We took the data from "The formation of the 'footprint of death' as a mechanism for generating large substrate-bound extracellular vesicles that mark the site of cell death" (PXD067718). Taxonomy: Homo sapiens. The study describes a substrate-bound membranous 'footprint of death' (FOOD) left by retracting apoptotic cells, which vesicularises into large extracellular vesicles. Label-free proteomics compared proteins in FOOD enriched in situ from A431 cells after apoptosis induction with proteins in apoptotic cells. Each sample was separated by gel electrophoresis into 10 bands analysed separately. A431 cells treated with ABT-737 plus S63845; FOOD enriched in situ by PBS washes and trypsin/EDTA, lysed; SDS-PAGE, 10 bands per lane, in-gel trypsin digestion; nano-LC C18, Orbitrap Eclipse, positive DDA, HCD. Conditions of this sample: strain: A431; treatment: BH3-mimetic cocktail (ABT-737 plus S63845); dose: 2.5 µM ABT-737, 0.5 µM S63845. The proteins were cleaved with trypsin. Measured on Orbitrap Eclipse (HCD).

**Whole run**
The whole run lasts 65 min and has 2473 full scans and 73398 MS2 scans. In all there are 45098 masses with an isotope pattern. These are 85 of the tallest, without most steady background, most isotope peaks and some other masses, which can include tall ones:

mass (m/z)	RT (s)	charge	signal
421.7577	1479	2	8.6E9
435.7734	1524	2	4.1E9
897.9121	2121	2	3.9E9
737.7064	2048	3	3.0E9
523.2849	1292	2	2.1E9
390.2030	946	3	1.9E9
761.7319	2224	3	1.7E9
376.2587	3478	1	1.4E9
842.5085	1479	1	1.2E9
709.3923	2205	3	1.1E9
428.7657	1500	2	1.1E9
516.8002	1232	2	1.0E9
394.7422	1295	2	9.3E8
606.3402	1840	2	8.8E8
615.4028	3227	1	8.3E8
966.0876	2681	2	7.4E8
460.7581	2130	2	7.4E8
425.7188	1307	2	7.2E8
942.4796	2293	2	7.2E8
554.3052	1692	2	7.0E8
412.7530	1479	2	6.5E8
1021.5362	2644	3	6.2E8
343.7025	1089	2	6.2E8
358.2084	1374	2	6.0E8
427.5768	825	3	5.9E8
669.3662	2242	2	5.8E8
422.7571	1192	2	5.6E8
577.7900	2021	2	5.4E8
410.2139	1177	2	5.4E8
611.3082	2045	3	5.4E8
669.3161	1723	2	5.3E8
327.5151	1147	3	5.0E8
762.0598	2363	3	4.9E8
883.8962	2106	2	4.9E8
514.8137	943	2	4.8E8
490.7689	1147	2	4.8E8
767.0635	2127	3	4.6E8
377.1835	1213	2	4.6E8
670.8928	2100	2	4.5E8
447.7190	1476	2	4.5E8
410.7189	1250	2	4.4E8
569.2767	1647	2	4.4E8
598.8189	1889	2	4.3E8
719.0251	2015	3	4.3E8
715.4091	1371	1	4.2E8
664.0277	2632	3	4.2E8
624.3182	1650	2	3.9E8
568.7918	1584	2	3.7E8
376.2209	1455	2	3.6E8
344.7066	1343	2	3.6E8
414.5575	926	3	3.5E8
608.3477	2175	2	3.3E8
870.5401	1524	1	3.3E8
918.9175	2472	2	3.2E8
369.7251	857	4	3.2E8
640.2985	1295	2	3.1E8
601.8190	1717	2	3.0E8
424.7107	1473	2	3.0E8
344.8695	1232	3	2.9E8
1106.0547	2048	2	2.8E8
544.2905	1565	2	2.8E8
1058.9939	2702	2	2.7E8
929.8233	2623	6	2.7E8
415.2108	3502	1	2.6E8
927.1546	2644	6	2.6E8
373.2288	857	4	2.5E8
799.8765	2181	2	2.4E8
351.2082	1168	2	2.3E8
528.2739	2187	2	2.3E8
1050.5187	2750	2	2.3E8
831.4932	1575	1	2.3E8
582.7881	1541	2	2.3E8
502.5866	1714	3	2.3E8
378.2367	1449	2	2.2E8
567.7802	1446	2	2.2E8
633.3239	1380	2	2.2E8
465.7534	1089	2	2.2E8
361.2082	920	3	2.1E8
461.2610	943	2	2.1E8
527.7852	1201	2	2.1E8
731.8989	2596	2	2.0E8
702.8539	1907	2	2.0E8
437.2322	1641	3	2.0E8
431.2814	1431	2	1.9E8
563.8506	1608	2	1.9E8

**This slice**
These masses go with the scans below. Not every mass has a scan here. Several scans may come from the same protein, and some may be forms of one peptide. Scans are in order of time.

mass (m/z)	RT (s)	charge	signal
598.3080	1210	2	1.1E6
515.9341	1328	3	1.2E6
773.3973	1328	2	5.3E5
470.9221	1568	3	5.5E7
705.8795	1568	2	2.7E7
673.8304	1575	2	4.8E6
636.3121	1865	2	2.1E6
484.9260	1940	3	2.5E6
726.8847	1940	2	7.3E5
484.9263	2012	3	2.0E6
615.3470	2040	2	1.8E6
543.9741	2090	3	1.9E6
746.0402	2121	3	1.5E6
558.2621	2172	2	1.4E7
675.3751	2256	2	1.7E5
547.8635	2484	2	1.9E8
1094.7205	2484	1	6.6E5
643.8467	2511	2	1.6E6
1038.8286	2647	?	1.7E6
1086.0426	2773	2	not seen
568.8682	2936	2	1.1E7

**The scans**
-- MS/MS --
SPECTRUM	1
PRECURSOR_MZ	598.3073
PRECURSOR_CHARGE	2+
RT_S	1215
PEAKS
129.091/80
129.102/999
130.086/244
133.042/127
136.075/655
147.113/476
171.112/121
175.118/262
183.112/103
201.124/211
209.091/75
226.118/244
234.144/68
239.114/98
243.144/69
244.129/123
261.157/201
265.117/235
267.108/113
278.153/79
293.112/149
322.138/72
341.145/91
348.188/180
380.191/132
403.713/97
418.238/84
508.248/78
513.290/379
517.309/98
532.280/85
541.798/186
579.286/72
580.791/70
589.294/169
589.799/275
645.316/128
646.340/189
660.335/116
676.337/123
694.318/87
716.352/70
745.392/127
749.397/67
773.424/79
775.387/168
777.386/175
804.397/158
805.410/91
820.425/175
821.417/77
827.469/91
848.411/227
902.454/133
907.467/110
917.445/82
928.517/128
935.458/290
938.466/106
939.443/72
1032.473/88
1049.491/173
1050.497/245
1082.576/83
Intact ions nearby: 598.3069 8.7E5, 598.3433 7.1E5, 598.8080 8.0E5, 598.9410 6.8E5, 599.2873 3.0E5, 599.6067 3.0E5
Proposed peptide: [Acetyl]-RLSYNTASNK
Estimated confidence: tentative
Fragment ions: 129.102 y1-H2O; 136.075 Y immonium; 147.113 y1; 935.458 b8; 589.799 prec-NH3^2; 130.086 y1-NH3; 848.411 b7; 261.157 y2; 348.188 y3; 777.386 b6; 820.425 a7; 1049.491 b9; 589.294 prec-H2O^2; 380.191 b6-H2O^2; 676.337 b5; 244.129 y2-NH3; 907.467 a8; 1032.473 b9-NH3; 917.445 b8-H2O; 243.144 y2-H2O; 749.397 a6

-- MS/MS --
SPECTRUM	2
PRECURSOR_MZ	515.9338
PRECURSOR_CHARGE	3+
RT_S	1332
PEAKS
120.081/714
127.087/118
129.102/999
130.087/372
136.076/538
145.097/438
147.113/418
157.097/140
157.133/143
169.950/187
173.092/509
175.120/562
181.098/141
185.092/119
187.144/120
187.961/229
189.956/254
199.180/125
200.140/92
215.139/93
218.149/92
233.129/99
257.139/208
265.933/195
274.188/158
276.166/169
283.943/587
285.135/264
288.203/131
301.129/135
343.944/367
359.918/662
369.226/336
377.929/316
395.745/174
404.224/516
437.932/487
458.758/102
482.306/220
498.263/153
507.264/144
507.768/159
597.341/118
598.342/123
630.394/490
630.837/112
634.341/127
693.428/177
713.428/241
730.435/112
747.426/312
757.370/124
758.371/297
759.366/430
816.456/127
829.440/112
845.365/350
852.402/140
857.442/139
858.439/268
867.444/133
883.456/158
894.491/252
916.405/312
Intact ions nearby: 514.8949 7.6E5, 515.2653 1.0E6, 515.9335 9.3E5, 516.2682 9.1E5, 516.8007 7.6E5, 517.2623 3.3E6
Proposed peptide: AKTDAGGEDAILQTR
Estimated confidence: confident
Fragment ions: 175.120 y1; 404.224 y3; 630.394 y5; 845.365 b9; 916.405 b10; 276.166 y2; 816.456 y7; 200.140 b2
Likely also present: TAVC[Carbamidomethyl]DIPPR, 2+, precursor 514.76. Ions: 173.092 b2; 369.226 y3; 482.306 y4; 597.341 y5; 757.370 y6

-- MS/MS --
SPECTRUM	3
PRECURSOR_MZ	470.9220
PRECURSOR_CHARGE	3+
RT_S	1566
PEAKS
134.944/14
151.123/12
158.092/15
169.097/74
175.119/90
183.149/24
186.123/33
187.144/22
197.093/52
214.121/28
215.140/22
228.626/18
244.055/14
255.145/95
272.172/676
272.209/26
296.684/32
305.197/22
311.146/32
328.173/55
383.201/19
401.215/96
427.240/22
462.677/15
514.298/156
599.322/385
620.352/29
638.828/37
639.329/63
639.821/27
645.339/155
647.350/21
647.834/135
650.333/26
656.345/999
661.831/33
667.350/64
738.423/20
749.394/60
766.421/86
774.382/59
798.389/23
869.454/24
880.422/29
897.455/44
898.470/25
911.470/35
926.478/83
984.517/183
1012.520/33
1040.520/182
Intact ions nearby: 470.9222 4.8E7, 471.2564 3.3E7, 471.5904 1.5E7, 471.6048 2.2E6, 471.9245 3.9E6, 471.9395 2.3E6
Proposed peptide: VNGRPLEMIEPR
Estimated confidence: confident
Fragment ions: 656.345 y11^2; 272.172 y2; 599.322 y10^2; 984.517 y8; 514.298 y4; 645.339 y5; 647.834 y11-NH3^2; 401.215 y3; 255.145 y2-NH3; 175.119 y1; 766.421 b7; 749.394 b7-NH3; 774.382 y6; 328.173 NGR internal; 197.093 b2-NH3; 897.455 b8; 186.123 a2; 620.352 b6-NH3; 214.121 b2; 869.454 y7-H2O; 427.240 b4; 738.423 a7; 383.201 y3-H2O; 158.092 y1-NH3

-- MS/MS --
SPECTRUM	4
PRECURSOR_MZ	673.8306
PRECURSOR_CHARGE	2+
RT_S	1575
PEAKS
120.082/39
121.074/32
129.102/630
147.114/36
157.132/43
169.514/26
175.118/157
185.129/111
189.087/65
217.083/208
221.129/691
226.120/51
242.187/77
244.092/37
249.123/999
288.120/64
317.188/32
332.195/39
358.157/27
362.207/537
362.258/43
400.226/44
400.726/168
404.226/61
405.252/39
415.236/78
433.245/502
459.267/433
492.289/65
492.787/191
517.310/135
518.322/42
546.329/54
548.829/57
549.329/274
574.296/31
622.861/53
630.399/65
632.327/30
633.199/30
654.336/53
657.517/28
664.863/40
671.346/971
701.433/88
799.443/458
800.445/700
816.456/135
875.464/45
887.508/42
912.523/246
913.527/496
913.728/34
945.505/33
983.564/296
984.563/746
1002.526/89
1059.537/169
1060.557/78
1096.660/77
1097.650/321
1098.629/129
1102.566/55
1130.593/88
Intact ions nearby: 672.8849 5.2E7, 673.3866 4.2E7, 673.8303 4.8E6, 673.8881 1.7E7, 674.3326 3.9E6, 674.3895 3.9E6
Relative to scan 2, this peptide measures about 199.13 Da lighter. Shared peaks include scan 2's y1, y3, y5 and y7.
Proposed peptide: TDAGGEDAILQTR
Estimated confidence: confident
Fragment ions: 799.443 y7-NH3; 217.083 b2; 1059.537 y10; 175.118 y1; 517.310 y4; 816.456 y7; 1002.526 y9; 1130.593 y11; 701.433 y6; 630.399 y5; 189.087 a2; 288.120 b3; 404.226 y3; 400.226 y7-NH3^2; 945.505 y8

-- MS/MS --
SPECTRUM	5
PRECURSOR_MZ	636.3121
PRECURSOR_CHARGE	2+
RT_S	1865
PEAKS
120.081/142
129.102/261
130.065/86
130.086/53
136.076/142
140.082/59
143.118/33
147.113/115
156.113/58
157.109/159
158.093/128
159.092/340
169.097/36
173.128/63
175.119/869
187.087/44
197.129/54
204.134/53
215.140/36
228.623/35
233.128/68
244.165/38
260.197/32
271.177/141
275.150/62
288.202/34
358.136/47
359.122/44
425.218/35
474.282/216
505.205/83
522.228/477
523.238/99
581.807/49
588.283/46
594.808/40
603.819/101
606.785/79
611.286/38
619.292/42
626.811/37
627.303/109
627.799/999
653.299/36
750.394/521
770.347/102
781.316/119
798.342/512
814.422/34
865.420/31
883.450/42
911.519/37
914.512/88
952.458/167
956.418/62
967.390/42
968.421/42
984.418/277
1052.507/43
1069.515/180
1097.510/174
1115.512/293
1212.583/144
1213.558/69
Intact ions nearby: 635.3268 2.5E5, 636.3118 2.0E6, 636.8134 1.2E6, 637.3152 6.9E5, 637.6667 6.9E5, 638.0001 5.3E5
Proposed peptide: RYSDFEWLR
Estimated confidence: confident
Fragment ions: 627.799 prec-NH3^2; 175.119 y1; 750.394 y5; 798.342 b6; 522.228 b4; 159.092 W immonium; 1115.512 y8; 984.418 b7; 474.282 y3; 1069.515 a8; 1097.510 b8; 952.458 y7; 157.109 y1-H2O; 120.081 F immonium; 136.076 Y immonium; 271.177 y2-NH3; 158.093 y1-NH3; 781.316 b6-NH3; 627.303 prec-H2O^2; 770.347 a6; 505.205 b4-NH3; 967.390 b7-NH3; 288.202 y2; 865.420 y6

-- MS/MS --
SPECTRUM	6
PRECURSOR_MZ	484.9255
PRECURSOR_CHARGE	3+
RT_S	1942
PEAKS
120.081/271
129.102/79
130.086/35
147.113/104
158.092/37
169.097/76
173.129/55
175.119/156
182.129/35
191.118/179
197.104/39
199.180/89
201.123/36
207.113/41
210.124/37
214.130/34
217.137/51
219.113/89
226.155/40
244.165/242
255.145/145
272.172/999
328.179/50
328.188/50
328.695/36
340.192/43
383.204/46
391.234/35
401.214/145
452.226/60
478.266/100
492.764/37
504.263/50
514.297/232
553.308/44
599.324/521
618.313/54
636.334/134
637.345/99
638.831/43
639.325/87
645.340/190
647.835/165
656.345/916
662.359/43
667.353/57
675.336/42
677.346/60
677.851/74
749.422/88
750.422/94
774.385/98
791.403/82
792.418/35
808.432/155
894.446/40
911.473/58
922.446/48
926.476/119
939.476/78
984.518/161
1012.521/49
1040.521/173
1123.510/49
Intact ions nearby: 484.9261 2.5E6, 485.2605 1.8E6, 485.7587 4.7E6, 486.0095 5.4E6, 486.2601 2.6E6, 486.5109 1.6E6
Against scan 3, this peptide measures about 42.01 Da heavier. Recurring here: that scan's y2, y3, y4, y5, y6, y8, y10^2 and y11^2. Shifted by that mass: that scan's b7 to 808.432, b8 to 939.476.
Proposed peptide: [Acetyl]-VNGRPLEMIEPR
Estimated confidence: fairly confident
Fragment ions: 272.172 y2; 656.345 y11^2; 599.324 y10^2; 514.297 y4; 645.340 y5; 647.835 y11-NH3^2; 984.518 y8; 175.119 y1; 808.432 b7; 255.145 y2-NH3; 401.214 y3; 774.385 y6; 791.403 b7-NH3; 939.476 b8; 452.226 b4-NH3; 911.473 a8; 922.446 b8-NH3; 383.204 y3-H2O; 662.359 b6-NH3; 158.092 y1-NH3; 492.764 y8^2; 214.130 GR internal

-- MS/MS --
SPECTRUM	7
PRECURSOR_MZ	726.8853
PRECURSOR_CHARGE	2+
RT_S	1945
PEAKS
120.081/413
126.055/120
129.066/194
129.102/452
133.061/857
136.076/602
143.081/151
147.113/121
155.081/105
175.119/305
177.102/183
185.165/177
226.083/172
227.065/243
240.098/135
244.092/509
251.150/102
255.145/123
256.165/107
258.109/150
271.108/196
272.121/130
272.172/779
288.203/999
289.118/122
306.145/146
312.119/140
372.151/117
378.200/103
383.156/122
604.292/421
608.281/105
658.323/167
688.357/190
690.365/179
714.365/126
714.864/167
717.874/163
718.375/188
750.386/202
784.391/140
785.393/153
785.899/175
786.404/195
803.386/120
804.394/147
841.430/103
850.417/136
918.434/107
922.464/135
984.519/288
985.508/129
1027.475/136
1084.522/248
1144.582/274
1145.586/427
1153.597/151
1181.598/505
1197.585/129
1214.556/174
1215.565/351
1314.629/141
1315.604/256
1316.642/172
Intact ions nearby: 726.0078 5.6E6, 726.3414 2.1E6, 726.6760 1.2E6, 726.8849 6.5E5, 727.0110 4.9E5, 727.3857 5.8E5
Proposed peptide: [Acetyl]-VNGRPLEMIEPR
Estimated confidence: doubtful
Fragment ions: 272.172 y2; 1181.598 b10; 175.119 y1; 984.519 y8; 718.375 prec-NH3^2; 717.874 prec-H2O^2; 1153.597 a10; 255.145 y2-NH3

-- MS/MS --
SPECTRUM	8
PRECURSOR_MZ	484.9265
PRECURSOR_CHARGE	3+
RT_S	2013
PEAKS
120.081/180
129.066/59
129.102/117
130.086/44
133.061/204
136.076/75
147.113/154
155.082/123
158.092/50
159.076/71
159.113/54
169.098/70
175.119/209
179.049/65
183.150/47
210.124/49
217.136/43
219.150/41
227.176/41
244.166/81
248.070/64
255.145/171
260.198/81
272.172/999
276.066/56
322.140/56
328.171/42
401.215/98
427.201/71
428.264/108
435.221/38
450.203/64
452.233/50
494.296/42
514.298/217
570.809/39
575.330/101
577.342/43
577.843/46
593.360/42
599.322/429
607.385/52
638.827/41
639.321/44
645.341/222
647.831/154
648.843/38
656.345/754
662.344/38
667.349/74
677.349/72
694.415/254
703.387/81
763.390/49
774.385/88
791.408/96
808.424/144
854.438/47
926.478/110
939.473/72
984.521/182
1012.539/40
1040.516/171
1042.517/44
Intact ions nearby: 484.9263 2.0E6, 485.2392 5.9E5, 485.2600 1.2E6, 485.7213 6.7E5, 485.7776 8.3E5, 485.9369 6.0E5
The same precursor as scan 6. Shared peaks include that scan's y2, y3, y4, y5, y6, y8, y10^2 and y11^2.
Proposed peptide: [Acetyl]-VNGRPLEMIEPR
Estimated confidence: fairly confident
Fragment ions: 272.172 y2; 656.345 y11^2; 599.322 y10^2; 645.341 y5; 514.298 y4; 175.119 y1; 984.521 y8; 255.145 y2-NH3; 647.831 y11-NH3^2; 808.424 b7; 401.215 y3; 791.408 b7-NH3; 774.385 y6; 939.473 b8; 452.233 b4-NH3; 158.092 y1-NH3; 328.171 NGR internal; 570.809 y9^2

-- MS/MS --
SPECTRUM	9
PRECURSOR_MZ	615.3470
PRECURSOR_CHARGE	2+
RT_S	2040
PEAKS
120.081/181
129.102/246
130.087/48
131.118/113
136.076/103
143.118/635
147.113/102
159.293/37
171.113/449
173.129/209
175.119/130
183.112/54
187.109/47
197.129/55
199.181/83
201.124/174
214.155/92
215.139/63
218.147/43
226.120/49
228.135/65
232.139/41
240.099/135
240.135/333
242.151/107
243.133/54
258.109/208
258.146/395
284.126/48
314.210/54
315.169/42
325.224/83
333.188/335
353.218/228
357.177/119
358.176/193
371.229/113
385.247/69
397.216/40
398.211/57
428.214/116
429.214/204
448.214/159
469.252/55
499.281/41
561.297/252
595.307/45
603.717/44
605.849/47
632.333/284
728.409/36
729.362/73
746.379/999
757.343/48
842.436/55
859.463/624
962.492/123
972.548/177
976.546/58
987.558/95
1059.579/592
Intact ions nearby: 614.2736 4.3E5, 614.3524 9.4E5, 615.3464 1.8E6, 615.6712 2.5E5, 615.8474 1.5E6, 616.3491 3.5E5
Proposed peptide: AVSLINAIDTGR
Estimated confidence: confident
Fragment ions: 746.379 y7; 143.118 a2; 859.463 y8; 1059.579 y10; 171.113 b2; 258.146 b3; 333.188 y3; 240.135 b3-H2O; 632.333 y6; 561.297 y5; 353.218 b4-H2O; 173.129 SL-CO internal; 972.548 y9; 201.124 SL internal; 448.214 y4; 175.119 y1; 371.229 b4; 228.135 IN internal; 842.436 y8-NH3; 183.112 SL-H2O internal; 314.210 SLI internal; 187.109 VS internal; 232.139 y2

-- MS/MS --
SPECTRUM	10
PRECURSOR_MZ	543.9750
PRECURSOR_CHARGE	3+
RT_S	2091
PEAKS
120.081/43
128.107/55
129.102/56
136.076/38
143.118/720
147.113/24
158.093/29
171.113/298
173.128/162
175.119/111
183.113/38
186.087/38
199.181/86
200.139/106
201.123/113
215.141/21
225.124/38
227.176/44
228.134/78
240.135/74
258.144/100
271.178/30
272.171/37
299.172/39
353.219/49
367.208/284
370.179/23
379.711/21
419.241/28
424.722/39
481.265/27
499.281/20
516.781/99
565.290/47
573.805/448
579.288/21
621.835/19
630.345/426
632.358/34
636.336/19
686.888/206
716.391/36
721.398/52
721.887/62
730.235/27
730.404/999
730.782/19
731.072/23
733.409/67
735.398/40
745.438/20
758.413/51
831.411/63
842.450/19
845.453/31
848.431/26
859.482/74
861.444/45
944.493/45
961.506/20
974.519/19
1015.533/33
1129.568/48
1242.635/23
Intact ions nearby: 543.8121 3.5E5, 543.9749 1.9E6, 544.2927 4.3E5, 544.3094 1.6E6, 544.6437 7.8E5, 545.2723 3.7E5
Compared with scan 9, this peptide measures about 400.22 Da heavier. Recurring here: that scan's b2, b3 and y1. Moved by the same mass: that scan's y2 to 632.358 (y5 here), y3 to 733.409 (y6 here), y4 to 848.431 (y7 here).
Proposed peptide: AVSLINAIDTGRFPR
Estimated confidence: confident
Fragment ions: 730.404 y13^2; 143.118 a2; 573.805 y10^2; 630.345 y11^2; 171.113 b2; 367.208 y6^2; 686.888 y12^2; 173.128 SL-CO internal; 201.123 SL internal; 175.119 y1; 200.139 IN-CO internal; 258.144 b3; 516.781 y9^2; 199.181 LI-CO internal; 228.134 IN internal; 240.135 b3-H2O; 733.409 y6; 831.411 y7-NH3; 721.887 y13-NH3^2; 721.398 y13-H2O^2; 353.219 b4-H2O; 1129.568 y10-NH3; 565.290 y10-NH3^2; 944.493 y8-NH3; 227.176 LI internal; 120.081 F immonium; 299.172 INA internal; 424.722 y7^2; 186.087 NA internal; 183.113 SL-H2O internal; 272.171 y2; 716.391 y6-NH3; 632.358 y5; 1015.533 y9-NH3; 158.093 y1-NH3; 419.241 y3; 481.265 y8^2; 848.431 y7; 621.835 y11-NH3^2

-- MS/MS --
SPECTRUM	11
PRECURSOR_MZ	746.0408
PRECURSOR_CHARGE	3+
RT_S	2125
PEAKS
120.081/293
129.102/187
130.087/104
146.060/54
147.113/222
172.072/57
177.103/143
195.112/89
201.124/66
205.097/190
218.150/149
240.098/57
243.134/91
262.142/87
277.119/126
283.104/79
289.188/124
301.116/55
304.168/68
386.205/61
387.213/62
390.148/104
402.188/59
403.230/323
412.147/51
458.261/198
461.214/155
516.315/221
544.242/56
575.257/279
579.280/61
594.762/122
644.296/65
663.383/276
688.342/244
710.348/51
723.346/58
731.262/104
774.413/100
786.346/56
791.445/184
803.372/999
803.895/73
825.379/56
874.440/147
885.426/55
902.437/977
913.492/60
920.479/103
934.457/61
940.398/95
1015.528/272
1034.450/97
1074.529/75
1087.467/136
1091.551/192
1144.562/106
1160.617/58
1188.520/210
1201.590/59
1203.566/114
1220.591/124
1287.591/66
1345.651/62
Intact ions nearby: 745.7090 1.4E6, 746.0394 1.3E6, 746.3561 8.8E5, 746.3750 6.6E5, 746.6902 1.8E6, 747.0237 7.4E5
Proposed peptide: NMRMIQIQENM[Oxidation]AEQKNIK isolated at M+1
Estimated confidence: leaning
Fragment ions: 803.372 b13^2; 1015.528 b8; 147.113 y1; 1091.551 y9; 129.102 y1-H2O; 1220.591 y10; 1203.566 y10-NH3; 1144.562 b9; 130.087 y1-NH3; 1074.529 y9-NH3; 386.205 EQK internal; 402.188 b3

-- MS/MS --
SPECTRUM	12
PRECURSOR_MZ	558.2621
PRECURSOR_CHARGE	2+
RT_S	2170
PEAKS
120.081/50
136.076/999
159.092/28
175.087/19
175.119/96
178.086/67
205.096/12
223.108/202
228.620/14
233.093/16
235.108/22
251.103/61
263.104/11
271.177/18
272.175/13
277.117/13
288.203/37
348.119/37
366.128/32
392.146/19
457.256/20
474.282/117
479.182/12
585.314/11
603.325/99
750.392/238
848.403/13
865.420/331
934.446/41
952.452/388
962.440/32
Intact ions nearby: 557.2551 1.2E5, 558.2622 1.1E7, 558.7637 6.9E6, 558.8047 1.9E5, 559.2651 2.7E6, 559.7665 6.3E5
Relative to scan 5, this peptide measures about 156.10 Da lighter. The peaks in common include scan 5's y1, y2, y3, y5, y6 and y7. Shifted by that mass: scan 5's b4 to 366.128 (b3 here).
Proposed peptide: YSDFEWLR
Estimated confidence: confident
Fragment ions: 136.076 Y immonium; 952.452 y7; 865.420 y6; 750.392 y5; 223.108 a2; 474.282 y3; 603.325 y4; 175.119 y1; 251.103 b2; 120.081 F immonium; 934.446 y7-H2O; 288.203 y2; 348.119 b3-H2O; 366.128 b3; 159.092 W immonium; 235.108 DF-CO internal; 457.256 y3-NH3; 392.146 DFE internal; 271.177 y2-NH3; 233.093 b2-H2O; 277.117 FE internal; 263.104 DF internal; 585.314 y4-H2O

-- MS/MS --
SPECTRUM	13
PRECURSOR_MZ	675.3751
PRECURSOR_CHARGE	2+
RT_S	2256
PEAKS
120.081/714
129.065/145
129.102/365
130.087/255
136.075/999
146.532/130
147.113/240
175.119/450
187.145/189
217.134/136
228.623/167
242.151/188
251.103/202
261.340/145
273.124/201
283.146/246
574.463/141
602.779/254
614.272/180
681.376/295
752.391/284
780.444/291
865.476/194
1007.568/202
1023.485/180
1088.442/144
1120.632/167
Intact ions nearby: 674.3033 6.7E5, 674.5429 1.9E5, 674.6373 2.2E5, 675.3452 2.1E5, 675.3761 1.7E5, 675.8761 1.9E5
Proposed peptide: QTIAAISELTFR
Estimated confidence: fairly confident
Fragment ions: 120.081 F immonium; 175.119 y1; 752.391 y6; 865.476 y7; 1120.632 y10

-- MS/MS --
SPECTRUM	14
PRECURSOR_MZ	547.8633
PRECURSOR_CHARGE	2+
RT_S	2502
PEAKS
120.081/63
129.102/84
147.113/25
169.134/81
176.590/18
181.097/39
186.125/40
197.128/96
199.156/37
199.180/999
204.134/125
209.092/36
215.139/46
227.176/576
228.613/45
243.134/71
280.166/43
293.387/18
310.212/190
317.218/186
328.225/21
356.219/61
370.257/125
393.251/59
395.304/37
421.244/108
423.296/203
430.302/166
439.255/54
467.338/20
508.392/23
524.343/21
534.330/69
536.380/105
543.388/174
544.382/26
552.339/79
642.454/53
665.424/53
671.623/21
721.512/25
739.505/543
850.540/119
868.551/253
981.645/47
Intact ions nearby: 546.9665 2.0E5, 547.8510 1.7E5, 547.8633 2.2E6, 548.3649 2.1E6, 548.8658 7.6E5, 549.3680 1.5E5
Proposed peptide: LLEPVLLLGK
Estimated confidence: confident
Fragment ions: 199.180 a2; 227.176 b2; 739.505 y7; 868.551 y8; 423.296 PVLL internal; 310.212 PVL internal; 317.218 y3; 543.388 y5; 430.302 y4; 204.134 y2; 370.257 y7^2; 850.540 y8-H2O; 536.380 PVLLL internal; 197.128 PV internal; 129.102 y1-H2O; 169.134 PV-CO internal; 552.339 b5; 243.134 LE internal; 534.330 b5-H2O; 356.219 b3; 439.255 LEPV internal; 642.454 y6; 665.424 b6; 215.139 LE-CO internal; 186.125 y2-H2O; 147.113 y1; 328.225 a3; 524.343 a5

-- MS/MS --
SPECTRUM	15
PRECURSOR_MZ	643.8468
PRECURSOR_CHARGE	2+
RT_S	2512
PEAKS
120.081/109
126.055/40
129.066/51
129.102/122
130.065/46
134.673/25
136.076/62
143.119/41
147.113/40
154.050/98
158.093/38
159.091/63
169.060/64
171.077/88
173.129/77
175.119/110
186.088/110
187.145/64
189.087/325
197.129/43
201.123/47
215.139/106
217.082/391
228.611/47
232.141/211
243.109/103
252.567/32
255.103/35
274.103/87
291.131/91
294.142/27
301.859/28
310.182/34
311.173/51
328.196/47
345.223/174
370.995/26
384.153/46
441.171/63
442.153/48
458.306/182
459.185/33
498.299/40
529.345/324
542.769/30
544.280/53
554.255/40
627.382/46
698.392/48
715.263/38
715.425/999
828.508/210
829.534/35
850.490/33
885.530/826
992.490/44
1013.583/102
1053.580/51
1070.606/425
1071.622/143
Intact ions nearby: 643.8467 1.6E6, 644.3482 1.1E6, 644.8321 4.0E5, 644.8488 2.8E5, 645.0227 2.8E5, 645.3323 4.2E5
Proposed peptide: SEGQGIWALLGR
Estimated confidence: confident
Fragment ions: 715.425 y6; 885.530 y8; 1070.606 y10; 217.082 b2; 189.087 a2; 529.345 y5; 232.141 y2; 828.508 y7; 458.306 y4; 345.223 y3; 175.119 y1; 186.088 GQ internal; 243.109 GQG internal; 1013.583 y9; 274.103 b3; 159.091 W immonium; 441.171 b5-H2O; 1053.580 y10-NH3; 698.392 y6-NH3; 442.153 b5-NH3; 328.196 y3-NH3; 384.153 b4-H2O; 554.255 b6-H2O; 158.093 y1-NH3; 459.185 b5

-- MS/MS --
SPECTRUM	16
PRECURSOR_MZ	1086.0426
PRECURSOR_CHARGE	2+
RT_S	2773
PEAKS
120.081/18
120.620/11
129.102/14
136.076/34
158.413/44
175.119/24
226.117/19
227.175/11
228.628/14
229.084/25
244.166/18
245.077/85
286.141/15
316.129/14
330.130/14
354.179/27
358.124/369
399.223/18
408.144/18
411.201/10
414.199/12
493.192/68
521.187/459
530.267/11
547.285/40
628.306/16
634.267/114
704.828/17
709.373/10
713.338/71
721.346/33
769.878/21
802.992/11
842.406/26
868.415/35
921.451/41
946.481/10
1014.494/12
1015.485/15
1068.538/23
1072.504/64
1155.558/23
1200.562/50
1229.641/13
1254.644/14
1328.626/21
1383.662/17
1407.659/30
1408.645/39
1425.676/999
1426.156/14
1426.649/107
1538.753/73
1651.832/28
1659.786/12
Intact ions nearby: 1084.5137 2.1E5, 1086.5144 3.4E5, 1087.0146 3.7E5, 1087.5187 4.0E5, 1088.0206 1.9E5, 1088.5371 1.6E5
Proposed peptide: GDLLIEFEVSFPDTISSSSK
Estimated confidence: fairly confident
Fragment ions: 921.451 y9; 1155.558 y11; 1068.538 y10; 399.223 b4; 120.081 F immonium; 1383.662 y13; 286.141 b3; 1254.644 y12; 129.102 y1-H2O; 1659.786 y15; 709.373 y7

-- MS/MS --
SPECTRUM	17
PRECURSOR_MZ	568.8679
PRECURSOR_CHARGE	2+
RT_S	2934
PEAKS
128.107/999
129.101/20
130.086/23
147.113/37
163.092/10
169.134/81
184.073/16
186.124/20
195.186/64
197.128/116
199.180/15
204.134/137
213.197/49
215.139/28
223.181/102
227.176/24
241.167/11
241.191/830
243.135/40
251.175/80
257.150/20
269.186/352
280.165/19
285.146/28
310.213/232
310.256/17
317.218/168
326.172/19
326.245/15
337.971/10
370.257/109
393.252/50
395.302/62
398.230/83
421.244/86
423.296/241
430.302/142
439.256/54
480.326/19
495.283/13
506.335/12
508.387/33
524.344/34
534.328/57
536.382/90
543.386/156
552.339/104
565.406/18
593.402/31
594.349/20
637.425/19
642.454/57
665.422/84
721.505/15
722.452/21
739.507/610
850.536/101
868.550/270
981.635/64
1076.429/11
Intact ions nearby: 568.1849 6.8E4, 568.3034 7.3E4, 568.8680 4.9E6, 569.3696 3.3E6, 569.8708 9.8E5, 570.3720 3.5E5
Relative to scan 14, this peptide measures about 42.01 Da heavier. Shared peaks include scan 14's y2, y3, y4, y5, y6, y7, y7^2 and y8. Shifted by that mass: scan 14's b2 to 269.186, b3 to 398.230, b5 to 594.349.
Proposed peptide: [Acetyl]-LLEPVLLLGK
Estimated confidence: fairly confident
Fragment ions: 128.107 a1; 241.191 a2; 739.507 y7; 269.186 b2; 868.550 y8; 423.296 PVLL internal; 310.213 PVL internal; 317.218 y3; 543.386 y5; 430.302 y4; 204.134 y2; 197.128 PV internal; 370.257 y7^2; 850.536 y8-H2O; 536.382 PVLLL internal; 398.230 b3; 169.134 PV-CO internal; 251.175 b2-H2O; 981.635 y9; 642.454 y6; 439.256 LEPV internal; 243.135 LE internal; 147.113 y1; 593.402 PVLLLG internal; 215.139 LE-CO internal; 227.176 LL internal; 130.086 y1-NH3; 594.349 b5; 186.124 y2-H2O; 129.101 y1-H2O; 326.172 EPV internal; 326.245 VLL internal; 199.180 LL-CO internal; 495.283 b4

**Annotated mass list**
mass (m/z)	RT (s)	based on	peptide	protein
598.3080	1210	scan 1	[Acetyl]-RLSYNTASNK (uncertain)	RPL34, if the peptide is right
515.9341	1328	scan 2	AKTDAGGEDAILQTR	ATG3
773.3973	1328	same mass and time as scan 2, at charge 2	AKTDAGGEDAILQTR	ATG3
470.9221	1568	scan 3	VNGRPLEMIEPR	RPS16
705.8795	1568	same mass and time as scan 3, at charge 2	VNGRPLEMIEPR	RPS16
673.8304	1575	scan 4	TDAGGEDAILQTR	ATG3
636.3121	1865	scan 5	RYSDFEWLR	SNX3
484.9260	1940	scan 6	[Acetyl]-VNGRPLEMIEPR	RPS16
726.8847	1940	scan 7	[Acetyl]-VNGRPLEMIEPR (only a guess)	RPS16, if the peptide is right
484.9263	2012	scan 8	[Acetyl]-VNGRPLEMIEPR	RPS16
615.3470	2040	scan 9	AVSLINAIDTGR	COMMD10
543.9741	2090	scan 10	AVSLINAIDTGRFPR	COMMD10
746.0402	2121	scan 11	NMRMIQIQENM[Oxidation]AEQKNIK isolated at M+1 (uncertain)	PHF14, if the peptide is right
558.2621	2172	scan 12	YSDFEWLR	SNX3
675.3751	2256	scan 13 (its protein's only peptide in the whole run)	QTIAAISELTFR	CENPS (rests on one peptide)
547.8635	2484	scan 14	LLEPVLLLGK	RPS16
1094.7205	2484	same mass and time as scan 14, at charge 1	LLEPVLLLGK	RPS16
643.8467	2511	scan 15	SEGQGIWALLGR	PHF14
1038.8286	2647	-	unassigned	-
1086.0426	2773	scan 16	GDLLIEFEVSFPDTISSSSK	DNAJB4
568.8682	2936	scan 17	[Acetyl]-LLEPVLLLGK	RPS16

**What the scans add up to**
- Scans 2 and 4: 2 peptides of Ubiquitin-like-conjugating enzyme ATG3 (ATG3, Q9NT62). These scans cover residues 184-198 of its 314 residues.
- Scans 3, 6, 8, 14 and 17: 2 peptides of Small ribosomal subunit protein uS9 (RPS16, P62249). These scans cover residues 34-45 and 51-60 of its 146 residues. Scan 7 may belong here too.
- Scans 5 and 12: 2 peptides of Sorting nexin-3 (SNX3, O60493). These scans cover residues 70-78 of its 162 residues.
- Scans 9 and 10: 2 peptides of COMM domain-containing protein 10 (COMMD10, Q9Y6G5). These scans cover residues 18-32 of its 202 residues.